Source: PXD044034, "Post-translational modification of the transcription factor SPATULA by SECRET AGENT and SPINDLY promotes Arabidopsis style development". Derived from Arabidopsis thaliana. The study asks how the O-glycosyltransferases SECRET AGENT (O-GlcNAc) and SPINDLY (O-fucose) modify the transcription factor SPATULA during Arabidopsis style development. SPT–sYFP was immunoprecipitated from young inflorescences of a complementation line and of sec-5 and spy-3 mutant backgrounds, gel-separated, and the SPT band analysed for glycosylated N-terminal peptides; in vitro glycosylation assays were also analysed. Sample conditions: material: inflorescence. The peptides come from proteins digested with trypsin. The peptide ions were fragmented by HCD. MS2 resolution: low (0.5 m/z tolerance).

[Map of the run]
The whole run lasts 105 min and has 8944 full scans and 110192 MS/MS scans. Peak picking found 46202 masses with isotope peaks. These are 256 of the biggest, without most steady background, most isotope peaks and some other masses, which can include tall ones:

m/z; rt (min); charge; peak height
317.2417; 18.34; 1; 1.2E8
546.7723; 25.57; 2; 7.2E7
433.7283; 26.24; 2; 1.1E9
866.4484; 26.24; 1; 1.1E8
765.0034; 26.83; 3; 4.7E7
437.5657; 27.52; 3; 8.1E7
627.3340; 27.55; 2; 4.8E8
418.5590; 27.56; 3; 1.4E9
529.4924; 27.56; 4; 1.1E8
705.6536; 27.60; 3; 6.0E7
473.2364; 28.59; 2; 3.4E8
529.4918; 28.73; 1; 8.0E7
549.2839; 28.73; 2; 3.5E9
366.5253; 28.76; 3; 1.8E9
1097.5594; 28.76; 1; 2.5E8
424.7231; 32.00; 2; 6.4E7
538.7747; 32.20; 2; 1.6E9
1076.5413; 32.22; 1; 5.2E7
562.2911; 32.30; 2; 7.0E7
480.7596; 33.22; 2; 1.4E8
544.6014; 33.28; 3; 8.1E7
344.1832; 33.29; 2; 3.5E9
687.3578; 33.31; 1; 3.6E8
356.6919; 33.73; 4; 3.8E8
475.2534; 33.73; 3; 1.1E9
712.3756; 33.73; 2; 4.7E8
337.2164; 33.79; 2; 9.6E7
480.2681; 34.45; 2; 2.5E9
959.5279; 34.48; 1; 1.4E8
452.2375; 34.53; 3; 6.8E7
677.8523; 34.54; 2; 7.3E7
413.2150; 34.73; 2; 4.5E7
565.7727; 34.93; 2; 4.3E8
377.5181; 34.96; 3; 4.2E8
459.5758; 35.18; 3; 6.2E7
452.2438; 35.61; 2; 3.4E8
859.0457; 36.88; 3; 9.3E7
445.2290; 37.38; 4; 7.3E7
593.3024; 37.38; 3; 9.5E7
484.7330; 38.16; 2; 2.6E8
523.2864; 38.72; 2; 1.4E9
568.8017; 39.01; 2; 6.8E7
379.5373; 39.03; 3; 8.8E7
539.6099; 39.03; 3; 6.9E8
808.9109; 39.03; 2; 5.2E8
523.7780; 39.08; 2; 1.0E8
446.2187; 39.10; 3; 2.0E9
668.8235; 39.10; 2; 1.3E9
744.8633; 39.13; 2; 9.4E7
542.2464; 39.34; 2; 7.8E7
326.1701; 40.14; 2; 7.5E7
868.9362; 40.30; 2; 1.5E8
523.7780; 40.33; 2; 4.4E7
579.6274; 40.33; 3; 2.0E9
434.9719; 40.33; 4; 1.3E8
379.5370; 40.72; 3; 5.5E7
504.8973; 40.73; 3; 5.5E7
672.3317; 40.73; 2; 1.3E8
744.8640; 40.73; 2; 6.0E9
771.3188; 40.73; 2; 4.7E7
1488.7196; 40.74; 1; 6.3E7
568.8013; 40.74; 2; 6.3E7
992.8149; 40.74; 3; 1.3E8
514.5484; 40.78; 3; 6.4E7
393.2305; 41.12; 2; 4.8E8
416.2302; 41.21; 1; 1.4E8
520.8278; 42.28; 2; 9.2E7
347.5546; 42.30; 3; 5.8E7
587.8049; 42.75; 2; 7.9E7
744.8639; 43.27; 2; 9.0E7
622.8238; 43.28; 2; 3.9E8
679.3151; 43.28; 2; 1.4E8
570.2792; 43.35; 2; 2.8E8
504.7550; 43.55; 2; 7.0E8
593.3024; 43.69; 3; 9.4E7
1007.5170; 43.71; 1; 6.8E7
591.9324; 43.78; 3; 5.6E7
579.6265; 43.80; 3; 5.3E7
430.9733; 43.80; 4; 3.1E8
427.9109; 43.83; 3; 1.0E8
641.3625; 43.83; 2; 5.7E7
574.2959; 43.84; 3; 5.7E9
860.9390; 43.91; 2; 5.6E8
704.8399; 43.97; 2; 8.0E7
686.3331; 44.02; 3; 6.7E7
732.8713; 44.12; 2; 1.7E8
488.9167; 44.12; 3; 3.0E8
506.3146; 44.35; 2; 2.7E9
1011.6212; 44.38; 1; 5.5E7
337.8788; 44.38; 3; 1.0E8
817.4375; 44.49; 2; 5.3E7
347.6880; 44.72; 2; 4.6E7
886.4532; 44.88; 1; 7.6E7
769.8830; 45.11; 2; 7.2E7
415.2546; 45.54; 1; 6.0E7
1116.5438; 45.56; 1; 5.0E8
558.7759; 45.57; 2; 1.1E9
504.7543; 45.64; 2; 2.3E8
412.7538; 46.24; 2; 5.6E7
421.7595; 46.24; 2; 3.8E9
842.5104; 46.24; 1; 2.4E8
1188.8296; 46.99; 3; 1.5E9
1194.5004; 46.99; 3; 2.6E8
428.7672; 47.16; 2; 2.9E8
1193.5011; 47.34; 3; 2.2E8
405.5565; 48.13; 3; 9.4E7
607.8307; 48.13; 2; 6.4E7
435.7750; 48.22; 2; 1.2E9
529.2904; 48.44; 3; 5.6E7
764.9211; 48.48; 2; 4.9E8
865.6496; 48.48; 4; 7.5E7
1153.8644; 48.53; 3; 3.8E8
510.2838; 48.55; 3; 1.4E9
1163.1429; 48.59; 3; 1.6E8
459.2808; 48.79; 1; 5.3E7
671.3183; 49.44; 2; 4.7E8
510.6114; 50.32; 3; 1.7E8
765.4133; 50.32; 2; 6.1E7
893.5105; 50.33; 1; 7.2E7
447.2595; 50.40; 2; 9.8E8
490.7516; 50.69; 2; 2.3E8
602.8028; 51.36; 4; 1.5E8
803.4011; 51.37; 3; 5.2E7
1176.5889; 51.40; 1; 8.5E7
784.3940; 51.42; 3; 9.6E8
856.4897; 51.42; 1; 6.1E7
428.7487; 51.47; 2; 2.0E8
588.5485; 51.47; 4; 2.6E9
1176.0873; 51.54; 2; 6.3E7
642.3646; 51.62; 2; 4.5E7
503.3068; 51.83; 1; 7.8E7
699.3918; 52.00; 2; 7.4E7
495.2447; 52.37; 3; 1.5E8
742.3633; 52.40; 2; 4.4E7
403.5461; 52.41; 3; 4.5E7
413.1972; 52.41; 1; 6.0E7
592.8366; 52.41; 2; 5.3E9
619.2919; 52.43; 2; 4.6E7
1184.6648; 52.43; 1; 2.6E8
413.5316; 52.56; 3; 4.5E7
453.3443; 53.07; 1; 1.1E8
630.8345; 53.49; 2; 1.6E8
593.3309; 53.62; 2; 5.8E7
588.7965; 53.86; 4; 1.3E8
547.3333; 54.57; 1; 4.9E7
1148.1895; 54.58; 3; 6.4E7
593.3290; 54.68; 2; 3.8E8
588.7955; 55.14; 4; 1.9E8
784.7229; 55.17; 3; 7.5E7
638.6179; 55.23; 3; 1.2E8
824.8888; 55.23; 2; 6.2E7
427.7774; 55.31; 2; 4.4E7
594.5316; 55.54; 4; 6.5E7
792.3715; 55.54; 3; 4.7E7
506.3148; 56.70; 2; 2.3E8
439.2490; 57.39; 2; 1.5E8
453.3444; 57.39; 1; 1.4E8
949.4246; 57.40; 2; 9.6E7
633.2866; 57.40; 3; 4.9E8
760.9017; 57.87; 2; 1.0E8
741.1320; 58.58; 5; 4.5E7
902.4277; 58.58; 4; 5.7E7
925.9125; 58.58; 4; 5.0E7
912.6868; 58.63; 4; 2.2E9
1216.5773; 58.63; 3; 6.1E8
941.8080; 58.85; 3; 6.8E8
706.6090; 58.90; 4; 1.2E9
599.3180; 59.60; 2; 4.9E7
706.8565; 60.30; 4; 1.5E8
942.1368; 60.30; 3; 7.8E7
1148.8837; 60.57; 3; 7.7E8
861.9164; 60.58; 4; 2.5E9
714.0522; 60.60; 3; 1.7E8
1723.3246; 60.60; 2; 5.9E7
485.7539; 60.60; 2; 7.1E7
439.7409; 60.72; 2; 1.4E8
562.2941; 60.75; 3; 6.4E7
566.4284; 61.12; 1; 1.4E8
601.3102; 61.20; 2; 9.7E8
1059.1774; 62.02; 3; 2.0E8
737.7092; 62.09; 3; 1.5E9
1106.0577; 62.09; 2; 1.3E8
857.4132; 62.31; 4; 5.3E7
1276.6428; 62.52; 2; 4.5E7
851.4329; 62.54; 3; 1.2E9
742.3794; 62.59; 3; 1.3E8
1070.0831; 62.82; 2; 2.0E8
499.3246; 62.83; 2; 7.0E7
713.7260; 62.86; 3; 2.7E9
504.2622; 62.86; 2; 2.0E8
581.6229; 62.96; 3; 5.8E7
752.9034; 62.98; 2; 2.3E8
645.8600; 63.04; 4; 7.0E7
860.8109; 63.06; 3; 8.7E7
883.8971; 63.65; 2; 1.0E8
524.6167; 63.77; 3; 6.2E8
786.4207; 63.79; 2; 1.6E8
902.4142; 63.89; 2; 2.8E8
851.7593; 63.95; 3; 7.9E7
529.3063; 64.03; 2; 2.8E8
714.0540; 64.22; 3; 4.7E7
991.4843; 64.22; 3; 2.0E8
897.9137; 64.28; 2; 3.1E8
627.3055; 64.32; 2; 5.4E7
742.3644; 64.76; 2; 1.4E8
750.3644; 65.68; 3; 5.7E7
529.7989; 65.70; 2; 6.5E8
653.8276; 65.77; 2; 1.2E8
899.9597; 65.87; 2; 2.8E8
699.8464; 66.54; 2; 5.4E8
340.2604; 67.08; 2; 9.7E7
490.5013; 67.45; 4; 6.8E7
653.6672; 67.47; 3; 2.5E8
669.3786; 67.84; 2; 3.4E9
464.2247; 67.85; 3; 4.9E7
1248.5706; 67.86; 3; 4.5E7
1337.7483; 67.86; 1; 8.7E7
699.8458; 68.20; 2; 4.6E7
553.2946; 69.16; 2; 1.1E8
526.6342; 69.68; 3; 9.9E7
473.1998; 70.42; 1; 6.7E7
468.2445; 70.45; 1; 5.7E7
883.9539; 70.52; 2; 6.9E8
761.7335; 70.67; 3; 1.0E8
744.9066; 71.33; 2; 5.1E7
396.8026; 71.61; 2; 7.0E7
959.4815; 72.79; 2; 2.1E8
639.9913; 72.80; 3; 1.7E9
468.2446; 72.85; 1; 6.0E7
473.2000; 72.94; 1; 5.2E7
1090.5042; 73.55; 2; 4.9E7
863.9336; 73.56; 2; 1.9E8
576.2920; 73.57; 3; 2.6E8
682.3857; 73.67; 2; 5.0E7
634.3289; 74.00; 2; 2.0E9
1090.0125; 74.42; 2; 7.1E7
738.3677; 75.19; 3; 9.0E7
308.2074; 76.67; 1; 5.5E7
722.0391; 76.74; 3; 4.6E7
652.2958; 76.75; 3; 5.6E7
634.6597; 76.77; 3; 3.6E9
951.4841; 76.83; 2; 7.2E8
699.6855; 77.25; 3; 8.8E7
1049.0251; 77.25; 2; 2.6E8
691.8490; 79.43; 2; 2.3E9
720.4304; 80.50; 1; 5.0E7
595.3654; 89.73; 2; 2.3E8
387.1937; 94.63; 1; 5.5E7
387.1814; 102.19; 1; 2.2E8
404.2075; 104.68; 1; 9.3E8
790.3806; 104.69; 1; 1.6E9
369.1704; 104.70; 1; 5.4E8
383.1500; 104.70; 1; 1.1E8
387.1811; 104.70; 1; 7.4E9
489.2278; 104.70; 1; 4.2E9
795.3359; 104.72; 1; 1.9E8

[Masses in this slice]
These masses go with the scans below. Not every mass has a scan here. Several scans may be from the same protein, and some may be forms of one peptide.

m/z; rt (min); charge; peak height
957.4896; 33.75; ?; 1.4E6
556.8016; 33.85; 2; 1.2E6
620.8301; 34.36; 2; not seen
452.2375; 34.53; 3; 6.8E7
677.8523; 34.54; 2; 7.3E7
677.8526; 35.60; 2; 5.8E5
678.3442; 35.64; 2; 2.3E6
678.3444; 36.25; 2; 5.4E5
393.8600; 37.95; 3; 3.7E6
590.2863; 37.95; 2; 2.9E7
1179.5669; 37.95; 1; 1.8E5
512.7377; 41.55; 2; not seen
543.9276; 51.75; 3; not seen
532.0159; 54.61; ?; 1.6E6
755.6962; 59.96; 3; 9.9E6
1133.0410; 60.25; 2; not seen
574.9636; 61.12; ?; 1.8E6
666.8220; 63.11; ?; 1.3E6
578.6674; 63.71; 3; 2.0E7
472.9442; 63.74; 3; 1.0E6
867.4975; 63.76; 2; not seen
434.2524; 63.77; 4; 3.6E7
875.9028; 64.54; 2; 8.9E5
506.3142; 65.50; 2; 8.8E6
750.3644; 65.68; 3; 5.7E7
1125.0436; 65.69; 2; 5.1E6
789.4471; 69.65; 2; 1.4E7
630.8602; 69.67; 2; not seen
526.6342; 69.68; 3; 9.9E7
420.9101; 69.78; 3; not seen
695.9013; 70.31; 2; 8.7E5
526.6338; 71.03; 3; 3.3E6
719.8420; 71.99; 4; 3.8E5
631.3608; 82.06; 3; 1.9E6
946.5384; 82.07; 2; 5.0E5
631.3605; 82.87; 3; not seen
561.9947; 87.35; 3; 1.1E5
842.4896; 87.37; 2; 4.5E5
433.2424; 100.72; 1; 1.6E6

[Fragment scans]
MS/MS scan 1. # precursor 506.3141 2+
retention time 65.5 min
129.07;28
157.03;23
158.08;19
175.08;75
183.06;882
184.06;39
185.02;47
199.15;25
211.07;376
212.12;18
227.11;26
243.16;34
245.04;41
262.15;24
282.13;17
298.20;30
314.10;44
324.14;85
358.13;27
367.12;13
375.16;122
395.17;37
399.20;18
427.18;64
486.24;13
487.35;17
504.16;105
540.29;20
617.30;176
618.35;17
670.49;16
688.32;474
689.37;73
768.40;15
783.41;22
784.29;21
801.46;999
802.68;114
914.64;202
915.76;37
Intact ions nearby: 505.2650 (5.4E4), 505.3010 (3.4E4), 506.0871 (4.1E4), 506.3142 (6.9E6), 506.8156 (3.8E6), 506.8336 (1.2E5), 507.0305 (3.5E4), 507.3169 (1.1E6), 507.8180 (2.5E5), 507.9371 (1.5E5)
Hits: {"PILALEISR": "99%"}
Assignments: [(175.08, "y1"), (262.15, "y2"), (375.16, "y3"), (504.16, "y4"), (617.30, "y5"), (688.32, "y6"), (801.46, "y7"), (914.64, "y8"), (211.07, "b2"), (324.14, "b3"), (395.17, "b4"), (157.03, "y1-18"), (245.04, "y2-17"), (358.13, "y3-17"), (486.24, "y4-18"), (783.41, "y7-18"), (183.06, "a2"), (618.35, "y5+i"), (689.37, "y6+i"), (915.76, "y8+i")]

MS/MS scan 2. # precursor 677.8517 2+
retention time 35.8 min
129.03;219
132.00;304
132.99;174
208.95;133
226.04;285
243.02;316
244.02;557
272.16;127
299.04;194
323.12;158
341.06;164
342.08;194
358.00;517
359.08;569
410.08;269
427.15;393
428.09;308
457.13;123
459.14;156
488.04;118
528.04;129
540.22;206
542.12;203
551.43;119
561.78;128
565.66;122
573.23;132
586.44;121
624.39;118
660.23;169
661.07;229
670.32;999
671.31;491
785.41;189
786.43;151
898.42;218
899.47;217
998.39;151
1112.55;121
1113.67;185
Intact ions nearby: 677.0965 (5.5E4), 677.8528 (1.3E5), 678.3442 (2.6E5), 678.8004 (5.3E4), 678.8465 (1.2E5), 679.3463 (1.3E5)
Hits: {"NQDVLDPNSKPK": "99%"}
Assignments: [(244.02, "y2"), (459.14, "y4"), (573.23, "y5"), (670.32, "y6"), (785.41, "y7"), (898.42, "y8"), (1112.55, "y10"), (243.02, "b2"), (358.00, "b3"), (457.13, "b4"), (129.03, "y1-18"), (341.06, "b3-17"), (542.12, "a5"), (226.04, "b2-17 or y2-18"), (671.31, "y6+i")]

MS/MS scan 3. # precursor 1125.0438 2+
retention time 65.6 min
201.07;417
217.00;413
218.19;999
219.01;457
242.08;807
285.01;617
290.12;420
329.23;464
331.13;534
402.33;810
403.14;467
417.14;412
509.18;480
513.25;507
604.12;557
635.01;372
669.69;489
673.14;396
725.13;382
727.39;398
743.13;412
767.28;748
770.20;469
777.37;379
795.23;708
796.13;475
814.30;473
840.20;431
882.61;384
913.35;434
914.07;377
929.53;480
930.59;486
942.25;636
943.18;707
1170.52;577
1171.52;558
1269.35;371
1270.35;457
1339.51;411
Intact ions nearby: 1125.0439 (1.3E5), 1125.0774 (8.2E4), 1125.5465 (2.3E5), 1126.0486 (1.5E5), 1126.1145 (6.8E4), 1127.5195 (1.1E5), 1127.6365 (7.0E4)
Hits: {"IQSEAEHFLDVSAMSSDAIAK": "99%"}
Assignments: [(218.19, "y2"), (331.13, "y3"), (402.33, "y4"), (604.12, "y6"), (242.08, "b2"), (329.23, "b3"), (795.23, "b7"), (942.25, "b8"), (1170.52, "b10"), (1269.35, "b11"), (777.37, "b7-18")]

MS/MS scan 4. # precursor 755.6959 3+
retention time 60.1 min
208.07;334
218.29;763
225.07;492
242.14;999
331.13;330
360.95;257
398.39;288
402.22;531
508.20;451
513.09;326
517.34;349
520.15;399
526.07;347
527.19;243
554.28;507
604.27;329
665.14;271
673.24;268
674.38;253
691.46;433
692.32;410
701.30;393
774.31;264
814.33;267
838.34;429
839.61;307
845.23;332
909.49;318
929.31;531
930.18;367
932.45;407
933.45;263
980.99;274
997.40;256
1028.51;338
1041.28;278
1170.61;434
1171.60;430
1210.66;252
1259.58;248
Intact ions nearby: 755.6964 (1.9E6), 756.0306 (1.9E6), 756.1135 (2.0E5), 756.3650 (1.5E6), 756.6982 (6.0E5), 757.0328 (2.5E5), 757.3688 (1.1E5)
Compared with scan 3, the neutral mass is about 15.99 Da heavier. Recurring here: scan 3's b2, b10, y2, y3, y4 and y6.
Hits: {"IQSEAEHFLDVSAM[+15.9949]SSDAIAK": "99%"}
Assignments: [(218.29, "y2"), (331.13, "y3"), (402.22, "y4"), (517.34, "y5"), (604.27, "y6"), (691.46, "y7"), (838.34, "y8"), (909.49, "y9"), (1210.66, "y12"), (242.14, "b2"), (398.39, "b7(2+)"), (1170.61, "b10"), (932.45, "b17(2+)"), (673.24, "y7-18")]

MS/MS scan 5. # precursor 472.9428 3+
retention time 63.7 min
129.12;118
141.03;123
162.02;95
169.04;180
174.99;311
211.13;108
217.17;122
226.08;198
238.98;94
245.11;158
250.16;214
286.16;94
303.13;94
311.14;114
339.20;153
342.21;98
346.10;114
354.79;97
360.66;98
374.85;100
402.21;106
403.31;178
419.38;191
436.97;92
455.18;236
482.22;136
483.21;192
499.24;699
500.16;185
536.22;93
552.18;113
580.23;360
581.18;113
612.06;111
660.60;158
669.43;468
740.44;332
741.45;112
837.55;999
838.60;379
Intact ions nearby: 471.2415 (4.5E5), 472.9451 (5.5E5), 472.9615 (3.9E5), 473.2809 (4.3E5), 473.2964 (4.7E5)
Hits: {"PPFTHPAGLPVKR": "99%"}
Assignments: [(174.99, "y1"), (303.13, "y2"), (402.21, "y3"), (499.24, "y4"), (250.16, "y4(2+)"), (669.43, "y6"), (740.44, "y7"), (837.55, "y8"), (419.38, "y8(2+)"), (612.06, "y11(2+)"), (660.60, "y12(2+)"), (342.21, "b3"), (580.23, "b5"), (339.20, "b6(2+)"), (374.85, "b7(2+)"), (403.31, "b8(2+)"), (286.16, "y2-17"), (482.22, "y4-17"), (500.16, "y4+i"), (581.18, "b5+i"), (741.45, "y7+i"), (838.60, "y8+i")]

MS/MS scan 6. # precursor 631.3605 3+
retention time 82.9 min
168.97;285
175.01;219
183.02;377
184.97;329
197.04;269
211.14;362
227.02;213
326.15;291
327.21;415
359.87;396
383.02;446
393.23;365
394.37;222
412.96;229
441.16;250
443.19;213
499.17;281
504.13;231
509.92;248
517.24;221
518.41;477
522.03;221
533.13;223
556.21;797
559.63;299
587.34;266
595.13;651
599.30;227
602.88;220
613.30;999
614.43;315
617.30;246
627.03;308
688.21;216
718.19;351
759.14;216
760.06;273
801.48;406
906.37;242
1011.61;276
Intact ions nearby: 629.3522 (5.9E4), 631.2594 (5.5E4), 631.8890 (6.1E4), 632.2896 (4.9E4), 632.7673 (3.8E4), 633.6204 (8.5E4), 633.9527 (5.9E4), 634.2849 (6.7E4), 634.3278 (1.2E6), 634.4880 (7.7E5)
Against scan 1, the neutral mass is about 880.45 Da heavier. The peaks in common include scan 1's y1, y4, y5, y6 and y7.
Hits: {"HAIAYPIDPILALEISR": "99%"}
Assignments: [(175.01, "y1"), (504.13, "y4"), (617.30, "y5"), (688.21, "y6"), (801.48, "y7"), (1011.61, "y9"), (393.23, "b4"), (197.04, "b4(2+)"), (556.21, "b5"), (327.21, "b6(2+)"), (441.16, "b8(2+)"), (602.88, "b11(2+)"), (599.30, "y5-18")]

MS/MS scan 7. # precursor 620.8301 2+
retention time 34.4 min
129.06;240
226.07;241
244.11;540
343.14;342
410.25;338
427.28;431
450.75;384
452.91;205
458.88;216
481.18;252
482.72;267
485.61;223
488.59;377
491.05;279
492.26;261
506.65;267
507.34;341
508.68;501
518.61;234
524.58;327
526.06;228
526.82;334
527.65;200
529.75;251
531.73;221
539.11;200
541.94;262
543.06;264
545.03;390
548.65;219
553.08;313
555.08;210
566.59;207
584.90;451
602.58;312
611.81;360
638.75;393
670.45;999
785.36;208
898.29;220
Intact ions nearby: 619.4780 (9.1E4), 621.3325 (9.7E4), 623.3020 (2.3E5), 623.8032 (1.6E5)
Relative to scan 2, the neutral mass is about 114.04 Da lighter. Recurring here: scan 2's y6, y7 and y8. Shifted by that mass: scan 2's b4 to 343.14 (b3 here).
Hits: {"QDVLDPNSKPK": "98%"}
Assignments: [(670.45, "y6"), (785.36, "y7"), (898.29, "y8"), (343.14, "b3"), (129.06, "y1-18"), (226.07, "b2-18 or y2-18"), (244.11, "b2 or y2"), (611.81, "precursor-18(2+)")]

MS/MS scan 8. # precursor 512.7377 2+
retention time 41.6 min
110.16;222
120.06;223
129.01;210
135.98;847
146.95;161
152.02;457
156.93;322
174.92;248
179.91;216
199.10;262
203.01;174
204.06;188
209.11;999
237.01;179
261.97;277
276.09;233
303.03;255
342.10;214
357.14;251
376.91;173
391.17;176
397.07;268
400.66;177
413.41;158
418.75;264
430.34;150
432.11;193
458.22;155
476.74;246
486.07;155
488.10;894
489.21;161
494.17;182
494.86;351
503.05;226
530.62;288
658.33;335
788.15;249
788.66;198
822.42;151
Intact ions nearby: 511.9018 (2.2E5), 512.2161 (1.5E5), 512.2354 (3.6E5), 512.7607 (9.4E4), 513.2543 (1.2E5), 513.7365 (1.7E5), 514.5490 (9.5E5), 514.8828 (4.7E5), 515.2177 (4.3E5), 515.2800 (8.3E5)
Hits: {"SDYGLPEDK as its M+1 isotope": "99%"}
Assignments: [(146.95, "y1"), (261.97, "y2"), (391.17, "y3"), (488.10, "y4"), (658.33, "y6"), (203.01, "b2"), (129.01, "y1-18"), (174.92, "a2"), (503.05, "precursor-18(2+)"), (135.98, "imm Y"), (489.21, "y4+i")]

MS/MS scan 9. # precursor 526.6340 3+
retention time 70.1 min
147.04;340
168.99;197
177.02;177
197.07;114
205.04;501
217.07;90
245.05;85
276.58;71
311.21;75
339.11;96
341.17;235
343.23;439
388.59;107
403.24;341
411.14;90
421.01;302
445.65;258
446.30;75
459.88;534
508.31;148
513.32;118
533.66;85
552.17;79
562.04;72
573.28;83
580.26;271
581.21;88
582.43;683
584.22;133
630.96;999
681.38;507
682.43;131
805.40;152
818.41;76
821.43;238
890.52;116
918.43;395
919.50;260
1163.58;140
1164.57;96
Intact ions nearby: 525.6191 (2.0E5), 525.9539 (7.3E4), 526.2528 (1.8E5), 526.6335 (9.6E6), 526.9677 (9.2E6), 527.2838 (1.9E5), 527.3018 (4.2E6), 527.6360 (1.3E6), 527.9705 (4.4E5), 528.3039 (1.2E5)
Hits: {"FGLPPFTHPAGLPVK": "99%"}
Assignments: [(147.04, "y1"), (343.23, "y3"), (513.32, "y5"), (584.22, "y6"), (681.38, "y7"), (341.17, "y7(2+)"), (818.41, "y8"), (459.88, "y9(2+)"), (1163.58, "y11"), (582.43, "y11(2+)"), (388.59, "y11(3+)"), (630.96, "y12(2+)"), (421.01, "y12(3+)"), (205.04, "b2"), (562.04, "b11(2+)"), (573.28, "y11-18(2+)"), (177.02, "a2"), (533.66, "y10(2+) or b10(2+)"), (682.43, "y7+i"), (1164.57, "y11+i")]

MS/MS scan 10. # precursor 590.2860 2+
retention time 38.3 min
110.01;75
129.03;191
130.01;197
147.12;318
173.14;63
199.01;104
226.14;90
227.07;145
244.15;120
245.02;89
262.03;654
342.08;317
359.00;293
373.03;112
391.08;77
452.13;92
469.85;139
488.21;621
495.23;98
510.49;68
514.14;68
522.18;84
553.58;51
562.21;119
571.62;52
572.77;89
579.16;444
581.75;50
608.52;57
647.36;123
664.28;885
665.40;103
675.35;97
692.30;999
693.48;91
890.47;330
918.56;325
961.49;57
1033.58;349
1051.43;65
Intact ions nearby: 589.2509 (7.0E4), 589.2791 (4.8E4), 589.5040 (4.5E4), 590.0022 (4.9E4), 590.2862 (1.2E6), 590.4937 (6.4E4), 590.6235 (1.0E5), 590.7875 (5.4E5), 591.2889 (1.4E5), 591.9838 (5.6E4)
Hits: {"RSDYGLPEDK": "99%"}
Assignments: [(147.12, "y1"), (262.03, "y2"), (391.08, "y3"), (488.21, "y4"), (244.15, "b2"), (359.00, "b3"), (522.18, "b4"), (579.16, "b5"), (692.30, "b6"), (918.56, "b8"), (1033.58, "b9"), (130.01, "y1-17"), (373.03, "y3-18"), (226.14, "b2-18"), (227.07, "b2-17"), (342.08, "b3-17"), (562.21, "b5-17"), (675.35, "b6-17"), (129.03, "a1 or y1-18"), (693.48, "b6+i")]

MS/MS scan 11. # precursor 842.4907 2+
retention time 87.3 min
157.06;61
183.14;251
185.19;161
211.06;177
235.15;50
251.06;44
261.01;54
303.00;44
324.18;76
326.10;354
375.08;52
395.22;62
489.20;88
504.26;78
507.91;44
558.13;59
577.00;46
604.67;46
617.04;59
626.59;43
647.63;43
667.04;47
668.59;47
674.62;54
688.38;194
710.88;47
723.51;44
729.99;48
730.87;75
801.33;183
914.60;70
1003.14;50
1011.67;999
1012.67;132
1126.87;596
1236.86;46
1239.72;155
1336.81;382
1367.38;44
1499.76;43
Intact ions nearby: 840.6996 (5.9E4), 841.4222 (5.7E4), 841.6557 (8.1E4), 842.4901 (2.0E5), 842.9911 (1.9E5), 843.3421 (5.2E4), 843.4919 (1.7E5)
Compared with scan 6, the neutral mass is about 208.09 Da lighter. The peaks in common include scan 6's y4, y6, y7 and y9. Moved by the same mass: scan 6's b4 to 185.19 (b2 here).
Hits: {"IAYPIDPILALEISR": "99%"}
Assignments: [(375.08, "y3"), (504.26, "y4"), (688.38, "y6"), (801.33, "y7"), (914.60, "y8"), (1011.67, "y9"), (1126.87, "y10"), (1239.72, "y11"), (1336.81, "y12"), (1499.76, "y13"), (185.19, "b2"), (558.13, "b5"), (1012.67, "y9+i")]

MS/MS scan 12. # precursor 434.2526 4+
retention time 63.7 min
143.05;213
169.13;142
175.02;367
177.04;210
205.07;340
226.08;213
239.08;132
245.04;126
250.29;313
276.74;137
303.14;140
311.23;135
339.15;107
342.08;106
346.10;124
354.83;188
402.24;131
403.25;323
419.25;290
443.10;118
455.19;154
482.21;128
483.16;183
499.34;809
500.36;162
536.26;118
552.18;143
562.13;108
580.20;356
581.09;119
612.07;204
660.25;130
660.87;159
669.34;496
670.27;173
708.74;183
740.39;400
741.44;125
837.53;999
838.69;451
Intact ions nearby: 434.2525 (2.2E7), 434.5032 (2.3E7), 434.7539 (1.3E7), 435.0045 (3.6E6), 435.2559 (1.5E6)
Against scan 9, the neutral mass is about 156.10 Da heavier. The peaks in common include scan 9's b2. Moved by the same mass: scan 9's y1 to 303.14 (y2 here), y3 to 499.34 (y4 here), y5 to 669.34 (y6 here), y6 to 740.39 (y7 here), y7 to 837.53 (y8 here).
Hits: {"FGLPPFTHPAGLPVKR": "99%"}
Assignments: [(175.02, "y1"), (303.14, "y2"), (402.24, "y3"), (499.34, "y4"), (250.29, "y4(2+)"), (669.34, "y6"), (740.39, "y7"), (837.53, "y8"), (419.25, "y8(2+)"), (612.07, "y11(2+)"), (660.87, "y12(2+)"), (708.74, "y13(2+)"), (205.07, "b2"), (482.21, "y4-17"), (177.04, "a2"), (500.36, "y4+i"), (670.27, "y6+i"), (741.44, "y7+i"), (838.69, "y8+i")]

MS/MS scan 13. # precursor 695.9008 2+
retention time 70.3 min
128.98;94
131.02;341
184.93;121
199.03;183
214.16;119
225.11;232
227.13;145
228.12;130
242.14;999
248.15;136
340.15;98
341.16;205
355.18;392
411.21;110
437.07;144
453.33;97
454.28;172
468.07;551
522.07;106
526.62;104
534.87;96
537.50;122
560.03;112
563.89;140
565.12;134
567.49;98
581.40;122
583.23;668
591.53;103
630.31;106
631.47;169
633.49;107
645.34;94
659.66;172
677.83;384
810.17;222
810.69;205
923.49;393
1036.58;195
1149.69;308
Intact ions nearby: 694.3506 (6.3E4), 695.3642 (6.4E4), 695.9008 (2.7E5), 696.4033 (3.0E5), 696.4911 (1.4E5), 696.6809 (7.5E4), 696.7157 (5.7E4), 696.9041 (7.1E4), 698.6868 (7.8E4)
Hits: {"IQILINLN[+0.9840]GYTK": "98%"}
Assignments: [(248.15, "y2"), (411.21, "y3"), (468.07, "y4"), (583.23, "y5"), (923.49, "y8"), (1036.58, "y9"), (1149.69, "y10"), (242.14, "b2"), (355.18, "b3"), (581.40, "b5"), (630.31, "y11-18(2+)"), (225.11, "b2-17"), (214.16, "a2")]

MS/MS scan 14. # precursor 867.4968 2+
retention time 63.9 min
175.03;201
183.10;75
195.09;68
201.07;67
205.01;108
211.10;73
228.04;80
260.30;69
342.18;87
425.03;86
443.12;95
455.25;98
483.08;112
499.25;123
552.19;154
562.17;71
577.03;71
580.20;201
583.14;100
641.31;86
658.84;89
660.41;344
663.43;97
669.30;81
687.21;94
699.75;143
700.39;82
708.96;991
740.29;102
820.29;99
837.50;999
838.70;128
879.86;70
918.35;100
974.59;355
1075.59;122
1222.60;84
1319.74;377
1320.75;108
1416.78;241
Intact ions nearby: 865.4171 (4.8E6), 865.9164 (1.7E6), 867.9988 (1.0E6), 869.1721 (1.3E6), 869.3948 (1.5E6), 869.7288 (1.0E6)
Same neutral mass as scan 12, in a different charge state and at about the same time. Recurring here: scan 12's b2, y1, y4, y6, y7, y8, y12(2+) and y13(2+).
Hits: {"FGLPPFTHPAGLPVKR": "99%"}
Assignments: [(175.03, "y1"), (499.25, "y4"), (669.30, "y6"), (740.29, "y7"), (837.50, "y8"), (974.59, "y9"), (1075.59, "y10"), (1222.60, "y11"), (1319.74, "y12"), (660.41, "y12(2+)"), (1416.78, "y13"), (708.96, "y13(2+)"), (205.01, "b2"), (641.31, "b6-18"), (1320.75, "y12+i")]

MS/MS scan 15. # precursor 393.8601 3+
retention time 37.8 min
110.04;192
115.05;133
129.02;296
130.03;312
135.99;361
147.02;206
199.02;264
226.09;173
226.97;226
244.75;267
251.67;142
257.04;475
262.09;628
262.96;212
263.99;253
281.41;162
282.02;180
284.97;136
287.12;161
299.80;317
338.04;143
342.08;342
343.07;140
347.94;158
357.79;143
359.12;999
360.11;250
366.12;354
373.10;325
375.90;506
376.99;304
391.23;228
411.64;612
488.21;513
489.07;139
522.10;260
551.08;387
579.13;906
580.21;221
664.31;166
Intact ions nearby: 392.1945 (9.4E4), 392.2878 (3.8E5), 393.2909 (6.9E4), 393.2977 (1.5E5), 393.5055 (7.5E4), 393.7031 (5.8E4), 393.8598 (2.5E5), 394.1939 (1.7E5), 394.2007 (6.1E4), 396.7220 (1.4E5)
Same neutral mass as scan 10, in a different charge state and at about the same time. The peaks in common include that scan's b3, b4, b5, y1, y2, y3 and y4.
Hits: {"RSDYGLPEDK": "99%"}
Assignments: [(147.02, "y1"), (262.09, "y2"), (391.23, "y3"), (488.21, "y4"), (244.75, "y4(2+)"), (411.64, "y7(2+)"), (359.12, "b3"), (522.10, "b4"), (579.13, "b5"), (226.09, "b2-18"), (342.08, "b3-17"), (129.02, "a1 or y1-18"), (135.99, "imm Y"), (360.11, "b3+i"), (489.07, "y4+i"), (580.21, "b5+i")]

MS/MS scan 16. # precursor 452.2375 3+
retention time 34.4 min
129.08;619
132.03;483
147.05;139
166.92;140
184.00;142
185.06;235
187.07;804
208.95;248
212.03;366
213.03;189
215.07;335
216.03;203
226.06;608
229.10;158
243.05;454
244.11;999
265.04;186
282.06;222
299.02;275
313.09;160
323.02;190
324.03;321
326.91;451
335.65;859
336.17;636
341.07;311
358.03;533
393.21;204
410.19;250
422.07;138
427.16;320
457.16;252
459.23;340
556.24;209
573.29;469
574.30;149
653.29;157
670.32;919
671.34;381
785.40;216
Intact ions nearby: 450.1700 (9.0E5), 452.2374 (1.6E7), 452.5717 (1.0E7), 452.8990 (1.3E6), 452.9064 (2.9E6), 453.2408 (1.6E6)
The same neutral mass as scan 2, in a different charge state. Recurring here: that scan's b2, b3, b4, y2, y4, y5, y6 and y7.
Hits: {"NQDVLDPNSKPK": "99%"}
Assignments: [(147.05, "y1"), (244.11, "y2"), (459.23, "y4"), (573.29, "y5"), (670.32, "y6"), (335.65, "y6(2+)"), (785.40, "y7"), (393.21, "y7(2+)"), (243.05, "b2"), (358.03, "b3"), (457.16, "b4"), (129.08, "y1-18"), (653.29, "y6-17"), (341.07, "b3-17"), (215.07, "a2"), (226.06, "y2-18 or b2-17"), (556.24, "b10(2+) or y5-17"), (574.30, "y5+i"), (671.34, "y6+i")]

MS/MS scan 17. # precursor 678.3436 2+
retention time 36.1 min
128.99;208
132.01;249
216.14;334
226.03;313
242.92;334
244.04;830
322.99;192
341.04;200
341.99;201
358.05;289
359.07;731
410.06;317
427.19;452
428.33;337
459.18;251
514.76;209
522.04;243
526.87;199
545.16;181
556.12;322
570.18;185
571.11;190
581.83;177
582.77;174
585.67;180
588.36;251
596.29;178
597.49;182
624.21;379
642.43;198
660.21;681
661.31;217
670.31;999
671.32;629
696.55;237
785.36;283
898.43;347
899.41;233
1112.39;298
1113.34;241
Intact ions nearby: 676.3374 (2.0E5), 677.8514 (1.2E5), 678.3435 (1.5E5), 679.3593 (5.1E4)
Hits: {"N[+0.9840]QDVLDPNSKPK": "45%", "NQ[+0.9840]DVLDPNSKPK": "30%"}
Localization is not certain.
Assignments (best match): [(459.18, "y4"), (670.31, "y6"), (785.36, "y7"), (898.43, "y8"), (359.07, "b3"), (571.11, "b5"), (128.99, "y1-18"), (341.04, "b3-18"), (341.99, "b3-17"), (216.14, "a2"), (226.03, "b2-18 or y2-18"), (244.04, "b2 or y2"), (1112.39, "b10 or y10"), (899.41, "y8+i")]

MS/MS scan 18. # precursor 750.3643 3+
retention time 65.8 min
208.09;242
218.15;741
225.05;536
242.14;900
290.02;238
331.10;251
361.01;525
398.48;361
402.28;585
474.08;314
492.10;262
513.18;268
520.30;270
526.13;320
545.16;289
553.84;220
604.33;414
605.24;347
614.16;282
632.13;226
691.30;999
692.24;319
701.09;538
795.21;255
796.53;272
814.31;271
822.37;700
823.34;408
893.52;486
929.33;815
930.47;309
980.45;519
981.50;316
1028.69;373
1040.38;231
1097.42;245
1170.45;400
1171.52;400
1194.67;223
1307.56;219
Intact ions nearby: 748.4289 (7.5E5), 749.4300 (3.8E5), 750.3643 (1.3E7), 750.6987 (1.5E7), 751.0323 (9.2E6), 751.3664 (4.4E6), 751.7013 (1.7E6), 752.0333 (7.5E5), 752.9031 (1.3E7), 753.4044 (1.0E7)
Same neutral mass as scan 3, at another charge and at about the same time. Recurring here: scan 3's b2, b7, b10, y2, y3, y4 and y6.
Hits: {"IQSEAEHFLDVSAMSSDAIAK": "99%"}
Assignments: [(218.15, "y2"), (331.10, "y3"), (402.28, "y4"), (604.33, "y6"), (691.30, "y7"), (822.37, "y8"), (893.52, "y9"), (980.45, "y10"), (1194.67, "y12"), (1307.56, "y13"), (796.53, "y15(2+)"), (242.14, "b2"), (795.21, "b7"), (398.48, "b7(2+)"), (1170.45, "b10"), (814.31, "b15-18(2+)"), (692.24, "y7+i"), (981.50, "y10+i")]

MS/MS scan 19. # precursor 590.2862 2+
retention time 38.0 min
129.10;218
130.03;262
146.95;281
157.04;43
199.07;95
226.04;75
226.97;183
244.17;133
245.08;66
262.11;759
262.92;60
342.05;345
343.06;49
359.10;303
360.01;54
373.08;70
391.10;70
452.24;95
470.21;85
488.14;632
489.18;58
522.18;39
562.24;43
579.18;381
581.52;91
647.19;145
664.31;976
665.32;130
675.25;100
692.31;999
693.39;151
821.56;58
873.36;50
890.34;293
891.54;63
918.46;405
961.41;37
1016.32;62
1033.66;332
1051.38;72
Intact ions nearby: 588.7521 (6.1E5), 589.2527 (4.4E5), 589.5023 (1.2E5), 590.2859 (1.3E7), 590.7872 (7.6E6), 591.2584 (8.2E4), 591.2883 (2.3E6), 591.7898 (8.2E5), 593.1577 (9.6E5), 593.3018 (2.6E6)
The same precursor as scan 10 and at about the same time. Recurring here: scan 10's b5, b6, b8, b9, y1, y2, y3 and y4.
Hits: {"RSDYGLPEDK": "99%"}
Assignments: [(146.95, "y1"), (262.11, "y2"), (391.10, "y3"), (488.14, "y4"), (821.56, "y7"), (244.17, "b2"), (359.10, "b3"), (522.18, "b4"), (579.18, "b5"), (692.31, "b6"), (918.46, "b8"), (1033.66, "b9"), (130.03, "y1-17"), (373.08, "y3-18"), (470.21, "y4-18"), (226.04, "b2-18"), (226.97, "b2-17"), (342.05, "b3-17"), (562.24, "b5-17"), (675.25, "b6-17"), (1016.32, "b9-17"), (890.34, "a8"), (129.10, "a1 or y1-18"), (581.52, "precursor-18(2+)"), (360.01, "b3+i"), (489.18, "y4+i"), (693.39, "b6+i")]

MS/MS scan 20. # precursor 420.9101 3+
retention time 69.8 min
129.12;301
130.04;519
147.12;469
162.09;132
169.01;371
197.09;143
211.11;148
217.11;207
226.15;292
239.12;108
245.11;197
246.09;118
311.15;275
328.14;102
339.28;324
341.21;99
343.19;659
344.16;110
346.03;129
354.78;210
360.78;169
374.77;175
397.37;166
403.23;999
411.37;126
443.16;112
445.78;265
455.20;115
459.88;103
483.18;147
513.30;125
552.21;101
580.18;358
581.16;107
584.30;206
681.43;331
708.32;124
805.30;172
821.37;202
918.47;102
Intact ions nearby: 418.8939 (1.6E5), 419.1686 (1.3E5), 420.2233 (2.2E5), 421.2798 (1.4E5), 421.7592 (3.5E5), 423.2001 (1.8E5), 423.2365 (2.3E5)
Relative to scan 5, this peptide measures about 156.10 Da lighter. Shared peaks include that scan's b5, b6(2+), b7(2+) and b8(2+). Moved by the same mass: that scan's y2 to 147.12 (y1 here), y3 to 246.09 (y2 here), y4 to 343.19 (y3 here), y6 to 513.30 (y5 here), y7 to 584.30 (y6 here).
Hits: {"PPFTHPAGLPVK": "99%"}
Assignments: [(147.12, "y1"), (246.09, "y2"), (343.19, "y3"), (513.30, "y5"), (584.30, "y6"), (681.43, "y7"), (341.21, "y7(2+)"), (443.16, "b4"), (580.18, "b5"), (339.28, "b6(2+)"), (374.77, "b7(2+)"), (805.30, "b8"), (403.23, "b8(2+)"), (918.47, "b9"), (459.88, "b9(2+)"), (129.12, "y1-18"), (130.04, "y1-17"), (552.21, "a5"), (581.16, "b5+i")]

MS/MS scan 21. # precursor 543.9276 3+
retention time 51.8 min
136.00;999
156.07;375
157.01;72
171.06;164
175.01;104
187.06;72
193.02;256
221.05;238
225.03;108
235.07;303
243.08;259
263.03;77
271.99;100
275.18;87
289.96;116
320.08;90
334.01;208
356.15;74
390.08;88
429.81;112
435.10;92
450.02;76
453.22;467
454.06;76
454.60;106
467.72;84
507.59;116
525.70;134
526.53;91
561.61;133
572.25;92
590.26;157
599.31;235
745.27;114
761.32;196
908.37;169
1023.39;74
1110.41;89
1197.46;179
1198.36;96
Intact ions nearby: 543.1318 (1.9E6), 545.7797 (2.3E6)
Hits: {"IGYVSSDFGNHPLSH": "99%"}
Assignments: [(156.07, "y1"), (243.08, "y2"), (356.15, "y3"), (453.22, "y4"), (590.26, "y5"), (761.32, "y7"), (908.37, "y8"), (1023.39, "y9"), (1110.41, "y10"), (1197.46, "y11"), (599.31, "y11(2+)"), (171.06, "b2"), (334.01, "b3"), (225.03, "y2-18"), (572.25, "y5-18"), (435.10, "b8(2+) or y4-18"), (454.60, "y8(2+) or b9-18(2+)"), (136.00, "imm Y"), (454.06, "y4+i"), (1198.36, "y11+i")]

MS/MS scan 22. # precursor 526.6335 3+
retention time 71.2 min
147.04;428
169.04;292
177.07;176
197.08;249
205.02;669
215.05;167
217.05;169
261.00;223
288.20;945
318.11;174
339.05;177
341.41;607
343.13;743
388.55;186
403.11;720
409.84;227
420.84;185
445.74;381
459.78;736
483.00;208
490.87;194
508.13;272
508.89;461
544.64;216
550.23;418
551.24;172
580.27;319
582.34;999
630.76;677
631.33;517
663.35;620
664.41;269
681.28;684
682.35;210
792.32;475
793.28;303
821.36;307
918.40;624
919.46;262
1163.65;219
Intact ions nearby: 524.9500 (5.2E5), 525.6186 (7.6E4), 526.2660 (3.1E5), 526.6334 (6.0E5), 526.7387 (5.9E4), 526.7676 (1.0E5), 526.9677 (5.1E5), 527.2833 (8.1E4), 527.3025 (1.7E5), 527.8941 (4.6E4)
Same precursor as scan 9. Shared peaks include that scan's y3, y7, y7(2+), y11, y11(2+), y11(3+), y12(2+) and y12(3+).
Hits: {"FGLPPFTHPAGLPVK": "99%"}
Assignments: [(147.04, "y1"), (343.13, "y3"), (681.28, "y7"), (341.41, "y7(2+)"), (409.84, "y8(2+)"), (1163.65, "y11"), (582.34, "y11(2+)"), (388.55, "y11(3+)"), (630.76, "y12(2+)"), (420.84, "y12(3+)"), (205.02, "b2"), (318.11, "b3"), (177.07, "a2"), (682.35, "y7+i")]

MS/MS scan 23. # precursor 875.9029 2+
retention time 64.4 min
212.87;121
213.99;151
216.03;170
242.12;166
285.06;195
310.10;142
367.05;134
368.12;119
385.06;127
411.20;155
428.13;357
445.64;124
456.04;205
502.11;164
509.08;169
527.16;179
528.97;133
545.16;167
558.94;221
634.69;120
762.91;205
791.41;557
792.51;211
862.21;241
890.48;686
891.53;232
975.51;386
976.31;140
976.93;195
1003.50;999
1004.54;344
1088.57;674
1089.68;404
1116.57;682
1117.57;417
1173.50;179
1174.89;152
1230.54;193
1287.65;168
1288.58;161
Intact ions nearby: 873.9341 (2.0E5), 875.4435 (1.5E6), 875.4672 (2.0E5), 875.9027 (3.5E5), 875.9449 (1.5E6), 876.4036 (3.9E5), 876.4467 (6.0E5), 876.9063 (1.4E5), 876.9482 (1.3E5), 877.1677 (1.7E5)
Hits: not identified

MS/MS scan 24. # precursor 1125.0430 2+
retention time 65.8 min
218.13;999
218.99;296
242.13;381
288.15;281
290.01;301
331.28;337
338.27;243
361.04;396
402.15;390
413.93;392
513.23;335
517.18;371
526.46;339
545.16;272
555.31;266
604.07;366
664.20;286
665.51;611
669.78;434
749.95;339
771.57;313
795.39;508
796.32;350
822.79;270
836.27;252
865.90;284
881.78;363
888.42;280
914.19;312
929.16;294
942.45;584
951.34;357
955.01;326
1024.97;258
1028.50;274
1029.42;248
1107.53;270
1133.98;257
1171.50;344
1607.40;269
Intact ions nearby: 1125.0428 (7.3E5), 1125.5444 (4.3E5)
Same neutral mass as scan 18, at another charge and at about the same time. The peaks in common include that scan's b2, b7, y2, y3, y4 and y6.
Hits: {"IQSEAEHFLDVSAMSSDAIAK": "99%"}
Assignments: [(218.13, "y2"), (331.28, "y3"), (402.15, "y4"), (517.18, "y5"), (604.07, "y6"), (242.13, "b2"), (795.39, "b7"), (942.45, "b8")]

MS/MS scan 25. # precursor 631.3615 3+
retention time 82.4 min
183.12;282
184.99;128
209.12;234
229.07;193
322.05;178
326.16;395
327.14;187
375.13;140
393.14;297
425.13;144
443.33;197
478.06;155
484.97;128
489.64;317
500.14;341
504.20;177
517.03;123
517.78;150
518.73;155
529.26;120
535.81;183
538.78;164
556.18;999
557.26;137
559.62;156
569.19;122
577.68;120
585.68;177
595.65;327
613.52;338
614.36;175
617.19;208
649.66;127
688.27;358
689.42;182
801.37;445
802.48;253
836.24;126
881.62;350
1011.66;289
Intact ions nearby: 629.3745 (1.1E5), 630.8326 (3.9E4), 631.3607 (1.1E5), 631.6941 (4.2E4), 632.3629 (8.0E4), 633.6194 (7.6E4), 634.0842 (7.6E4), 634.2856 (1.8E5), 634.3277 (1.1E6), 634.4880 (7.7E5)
The same precursor as scan 6 and at about the same time. Recurring here: that scan's b4, b5, y4, y5, y6, y7 and y9.
Hits: {"HAIAYPIDPILALEISR": "99%"}
Assignments: [(375.13, "y3"), (504.20, "y4"), (617.19, "y5"), (688.27, "y6"), (801.37, "y7"), (1011.66, "y9"), (209.12, "b2"), (322.05, "b3"), (393.14, "b4"), (556.18, "b5"), (489.64, "b9(2+)"), (557.26, "b5+i"), (689.42, "y6+i"), (802.48, "y7+i")]

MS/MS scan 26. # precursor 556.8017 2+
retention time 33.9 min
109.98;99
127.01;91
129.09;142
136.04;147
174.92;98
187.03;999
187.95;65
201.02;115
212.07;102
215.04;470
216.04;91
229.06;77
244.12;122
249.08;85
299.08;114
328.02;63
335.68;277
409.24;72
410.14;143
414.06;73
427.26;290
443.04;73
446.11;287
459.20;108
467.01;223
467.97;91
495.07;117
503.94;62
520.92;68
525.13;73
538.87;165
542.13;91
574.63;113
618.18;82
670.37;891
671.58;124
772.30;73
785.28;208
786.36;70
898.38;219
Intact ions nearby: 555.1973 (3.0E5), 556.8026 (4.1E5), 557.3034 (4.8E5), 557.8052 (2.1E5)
Against scan 7, this peptide measures about 128.06 Da lighter. The peaks in common include that scan's y6, y7 and y8. Shifted by that mass: that scan's b3 to 215.04 (b2 here).
Hits: {"DVLDPNSKPK": "99%"}
Assignments: [(244.12, "y2"), (459.20, "y4"), (670.37, "y6"), (335.68, "y6(2+)"), (785.28, "y7"), (898.38, "y8"), (215.04, "b2"), (328.02, "b3"), (443.04, "b4"), (129.09, "y1-18"), (187.03, "a2"), (786.36, "y7+i")]

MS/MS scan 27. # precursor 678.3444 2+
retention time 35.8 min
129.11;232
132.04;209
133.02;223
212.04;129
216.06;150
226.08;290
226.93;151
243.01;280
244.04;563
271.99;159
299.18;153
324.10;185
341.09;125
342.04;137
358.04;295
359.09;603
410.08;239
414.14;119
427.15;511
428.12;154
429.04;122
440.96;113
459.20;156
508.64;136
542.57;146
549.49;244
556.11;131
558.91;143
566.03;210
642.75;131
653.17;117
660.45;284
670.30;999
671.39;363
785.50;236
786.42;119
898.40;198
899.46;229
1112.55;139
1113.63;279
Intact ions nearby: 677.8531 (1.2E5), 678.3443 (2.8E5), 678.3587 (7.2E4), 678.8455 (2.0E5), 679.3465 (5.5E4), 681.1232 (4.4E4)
Compared with scan 16, the neutral mass is about 0.98 Da heavier. The peaks in common include scan 16's b2, b3, y2 and y4.
Hits: {"NQDVLDPN[+0.9840]SKPK": "70%", "N[+0.9840]QDVLDPNSKPK": "10%", "NQ[+0.9840]DVLDPNSKPK": "5%"}
Localization is not certain.
Assignments (best match): [(244.04, "y2"), (459.20, "y4"), (899.46, "y8"), (1113.63, "y10"), (243.01, "b2"), (358.04, "b3"), (1112.55, "b10"), (129.11, "y1-18"), (341.09, "b3-17"), (226.08, "y2-18 or b2-17"), (670.30, "precursor-17(2+)")]

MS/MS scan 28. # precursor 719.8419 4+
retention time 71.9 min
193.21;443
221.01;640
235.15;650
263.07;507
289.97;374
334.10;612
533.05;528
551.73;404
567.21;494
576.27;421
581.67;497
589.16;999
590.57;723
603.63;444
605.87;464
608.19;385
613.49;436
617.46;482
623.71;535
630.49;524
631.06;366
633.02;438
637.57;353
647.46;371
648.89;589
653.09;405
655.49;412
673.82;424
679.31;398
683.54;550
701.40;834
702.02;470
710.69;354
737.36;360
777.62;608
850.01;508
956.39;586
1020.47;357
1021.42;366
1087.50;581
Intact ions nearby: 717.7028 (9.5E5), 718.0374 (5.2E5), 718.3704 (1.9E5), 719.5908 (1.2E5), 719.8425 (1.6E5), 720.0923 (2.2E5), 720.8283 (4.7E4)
Hits: {"IGYVSSDFGNHPLSHLMGSVFGM[+15.9949]HNR as its M+1 isotope": "90%"}
Assignments: [(630.49, "y5"), (777.62, "y6"), (1020.47, "y9"), (850.01, "y15(2+)"), (567.21, "y15(3+)")]

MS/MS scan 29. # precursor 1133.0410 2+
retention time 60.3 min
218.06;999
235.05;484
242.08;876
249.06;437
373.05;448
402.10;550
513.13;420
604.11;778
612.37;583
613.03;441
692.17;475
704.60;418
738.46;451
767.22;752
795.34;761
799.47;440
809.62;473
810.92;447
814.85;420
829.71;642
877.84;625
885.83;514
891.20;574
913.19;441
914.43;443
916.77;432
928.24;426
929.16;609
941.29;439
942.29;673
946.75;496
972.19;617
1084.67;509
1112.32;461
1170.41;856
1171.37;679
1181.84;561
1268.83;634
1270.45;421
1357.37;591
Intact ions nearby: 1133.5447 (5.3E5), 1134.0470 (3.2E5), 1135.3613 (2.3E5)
The same neutral mass as scan 4, in a different charge state and at about the same time. The peaks in common include that scan's b2, b10, y2, y4 and y6.
Hits: {"IQSEAEHFLDVSAM[+15.9949]SSDAIAK": "90%"}
Assignments: [(218.06, "y2"), (402.10, "y4"), (604.11, "y6"), (242.08, "b2"), (795.34, "b7"), (942.29, "b8"), (1170.41, "b10"), (767.22, "a7"), (1171.37, "b10+i")]

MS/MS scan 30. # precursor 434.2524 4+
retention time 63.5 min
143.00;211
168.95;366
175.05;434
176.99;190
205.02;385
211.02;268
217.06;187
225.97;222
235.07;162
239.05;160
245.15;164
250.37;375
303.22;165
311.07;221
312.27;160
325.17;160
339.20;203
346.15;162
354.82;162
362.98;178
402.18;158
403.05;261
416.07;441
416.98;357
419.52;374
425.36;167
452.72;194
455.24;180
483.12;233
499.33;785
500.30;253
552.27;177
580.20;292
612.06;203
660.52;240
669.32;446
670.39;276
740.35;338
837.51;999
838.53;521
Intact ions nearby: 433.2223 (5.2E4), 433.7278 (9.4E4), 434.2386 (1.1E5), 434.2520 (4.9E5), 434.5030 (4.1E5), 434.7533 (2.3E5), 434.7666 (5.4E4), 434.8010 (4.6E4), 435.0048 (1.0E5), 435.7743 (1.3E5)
Same precursor as scan 12 and at about the same time. Shared peaks include that scan's y4, y4(2+), y6, y7, y8, y8(2+), y11(2+) and y12(2+).
Hits: {"FGLPPFTHPAGLPVKR": "99%"}
Assignments: [(175.05, "y1"), (303.22, "y2"), (402.18, "y3"), (499.33, "y4"), (250.37, "y4(2+)"), (669.32, "y6"), (740.35, "y7"), (837.51, "y8"), (419.52, "y8(2+)"), (612.06, "y11(2+)"), (660.52, "y12(2+)"), (205.02, "b2"), (176.99, "a2"), (500.30, "y4+i"), (838.53, "y8+i")]

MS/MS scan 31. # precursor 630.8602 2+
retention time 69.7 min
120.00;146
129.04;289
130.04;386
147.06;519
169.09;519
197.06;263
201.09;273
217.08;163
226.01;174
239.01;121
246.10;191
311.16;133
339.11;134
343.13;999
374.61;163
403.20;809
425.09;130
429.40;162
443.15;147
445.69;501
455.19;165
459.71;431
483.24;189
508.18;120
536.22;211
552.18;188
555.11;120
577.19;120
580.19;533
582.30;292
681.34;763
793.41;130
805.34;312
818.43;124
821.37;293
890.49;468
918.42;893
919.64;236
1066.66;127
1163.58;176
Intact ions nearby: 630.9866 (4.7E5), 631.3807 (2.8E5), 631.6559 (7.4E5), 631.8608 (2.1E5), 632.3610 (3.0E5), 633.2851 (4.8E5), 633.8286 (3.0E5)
The same neutral mass as scan 20, in a different charge state and at about the same time. The peaks in common include that scan's b8, b8(2+), b9, b9(2+), y1, y2, y3 and y7.
Hits: {"PPFTHPAGLPVK": "99%"}
Assignments: [(147.06, "y1"), (246.10, "y2"), (343.13, "y3"), (681.34, "y7"), (818.43, "y8"), (1066.66, "y10"), (1163.58, "y11"), (582.30, "y11(2+)"), (443.15, "b4"), (580.19, "b5"), (339.11, "b6(2+)"), (374.61, "b7(2+)"), (805.34, "b8"), (403.20, "b8(2+)"), (918.42, "b9"), (459.71, "b9(2+)"), (508.18, "b10(2+)"), (129.04, "y1-18"), (130.04, "y1-17"), (425.09, "b4-18"), (552.18, "a5"), (120.00, "imm F")]

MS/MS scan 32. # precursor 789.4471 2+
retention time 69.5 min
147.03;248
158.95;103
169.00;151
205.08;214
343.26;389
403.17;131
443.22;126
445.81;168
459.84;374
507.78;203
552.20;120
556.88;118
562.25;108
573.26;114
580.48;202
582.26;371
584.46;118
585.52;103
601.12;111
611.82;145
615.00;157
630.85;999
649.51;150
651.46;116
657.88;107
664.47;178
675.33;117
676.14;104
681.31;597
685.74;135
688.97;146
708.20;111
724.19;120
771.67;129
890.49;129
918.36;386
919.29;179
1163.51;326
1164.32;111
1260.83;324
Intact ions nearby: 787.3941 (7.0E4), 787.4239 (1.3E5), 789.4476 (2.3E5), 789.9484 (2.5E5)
Same neutral mass as scan 9, at another charge. Recurring here: that scan's b2, y1, y3, y6, y7, y11, y11(2+) and y12(2+).
Hits: {"FGLPPFTHPAGLPVK": "99%"}
Assignments: [(147.03, "y1"), (343.26, "y3"), (584.46, "y6"), (681.31, "y7"), (1163.51, "y11"), (582.26, "y11(2+)"), (1260.83, "y12"), (630.85, "y12(2+)"), (205.08, "b2"), (573.26, "y11-18(2+)"), (1164.32, "y11+i")]

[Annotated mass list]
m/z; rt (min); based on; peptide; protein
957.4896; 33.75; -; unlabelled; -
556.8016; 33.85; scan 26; DVLDPNSKPK; SEC
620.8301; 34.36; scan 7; QDVLDPNSKPK; SEC
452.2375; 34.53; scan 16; NQDVLDPNSKPK; SEC
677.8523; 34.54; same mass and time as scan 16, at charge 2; NQDVLDPNSKPK; SEC
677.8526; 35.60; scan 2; NQDVLDPNSKPK; SEC
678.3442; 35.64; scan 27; NQDVLDPN[+0.9840]SKPK (site uncertain); SEC
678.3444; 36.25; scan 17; N[+0.9840]QDVLDPNSKPK (only a guess); SEC, if the peptide is right
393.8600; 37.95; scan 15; RSDYGLPEDK; SEC
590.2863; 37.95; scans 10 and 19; RSDYGLPEDK; SEC
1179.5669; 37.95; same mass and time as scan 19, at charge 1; RSDYGLPEDK; SEC
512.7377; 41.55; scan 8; SDYGLPEDK as its M+1 isotope; SEC
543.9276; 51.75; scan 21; IGYVSSDFGNHPLSH; SEC
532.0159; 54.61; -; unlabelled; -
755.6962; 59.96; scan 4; IQSEAEHFLDVSAM[+15.9949]SSDAIAK; SEC
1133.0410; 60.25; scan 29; IQSEAEHFLDVSAM[+15.9949]SSDAIAK; SEC
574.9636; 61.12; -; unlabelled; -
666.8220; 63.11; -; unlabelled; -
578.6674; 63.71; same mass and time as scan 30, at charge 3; FGLPPFTHPAGLPVKR; SEC
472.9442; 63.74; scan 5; PPFTHPAGLPVKR; SEC
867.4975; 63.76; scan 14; FGLPPFTHPAGLPVKR; SEC
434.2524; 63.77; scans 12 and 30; FGLPPFTHPAGLPVKR; SEC
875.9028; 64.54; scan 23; unlabelled; -
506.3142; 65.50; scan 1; PILALEISR; SEC
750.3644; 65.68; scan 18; IQSEAEHFLDVSAMSSDAIAK; SEC
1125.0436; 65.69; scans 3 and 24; IQSEAEHFLDVSAMSSDAIAK; SEC
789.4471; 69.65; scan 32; FGLPPFTHPAGLPVK; SEC
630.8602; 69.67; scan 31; PPFTHPAGLPVK; SEC
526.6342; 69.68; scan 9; FGLPPFTHPAGLPVK; SEC
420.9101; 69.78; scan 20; PPFTHPAGLPVK; SEC
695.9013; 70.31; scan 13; IQILINLN[+0.9840]GYTK; SEC
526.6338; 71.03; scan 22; FGLPPFTHPAGLPVK; SEC
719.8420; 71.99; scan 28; IGYVSSDFGNHPLSHLMGSVFGM[+15.9949]HNR as its M+1 isotope; SEC
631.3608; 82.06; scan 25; HAIAYPIDPILALEISR; SEC
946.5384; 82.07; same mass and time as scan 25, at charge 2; HAIAYPIDPILALEISR; SEC
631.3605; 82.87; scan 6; HAIAYPIDPILALEISR; SEC
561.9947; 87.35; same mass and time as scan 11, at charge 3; IAYPIDPILALEISR; SEC
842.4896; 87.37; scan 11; IAYPIDPILALEISR; SEC
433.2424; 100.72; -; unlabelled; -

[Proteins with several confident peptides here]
- Scans 1, 2, 3, 4, 5, 6, 7, 8, 9, 10, 11, 12, 13, 14, 15, 16, 18, 19, 20, 21, 22, 24, 25, 26, 27, 28, 29, 30, 31 and 32: 16 peptides of Probable UDP-N-acetylglucosamine--peptide N-acetylglucosaminyltransferase SEC (SEC, Q9M8Y0). These scans cover residues 541-557, 570-585, 594-619, 641-661, 668-679 and 747-768 of its 977 residues. Scan 17 may belong here too.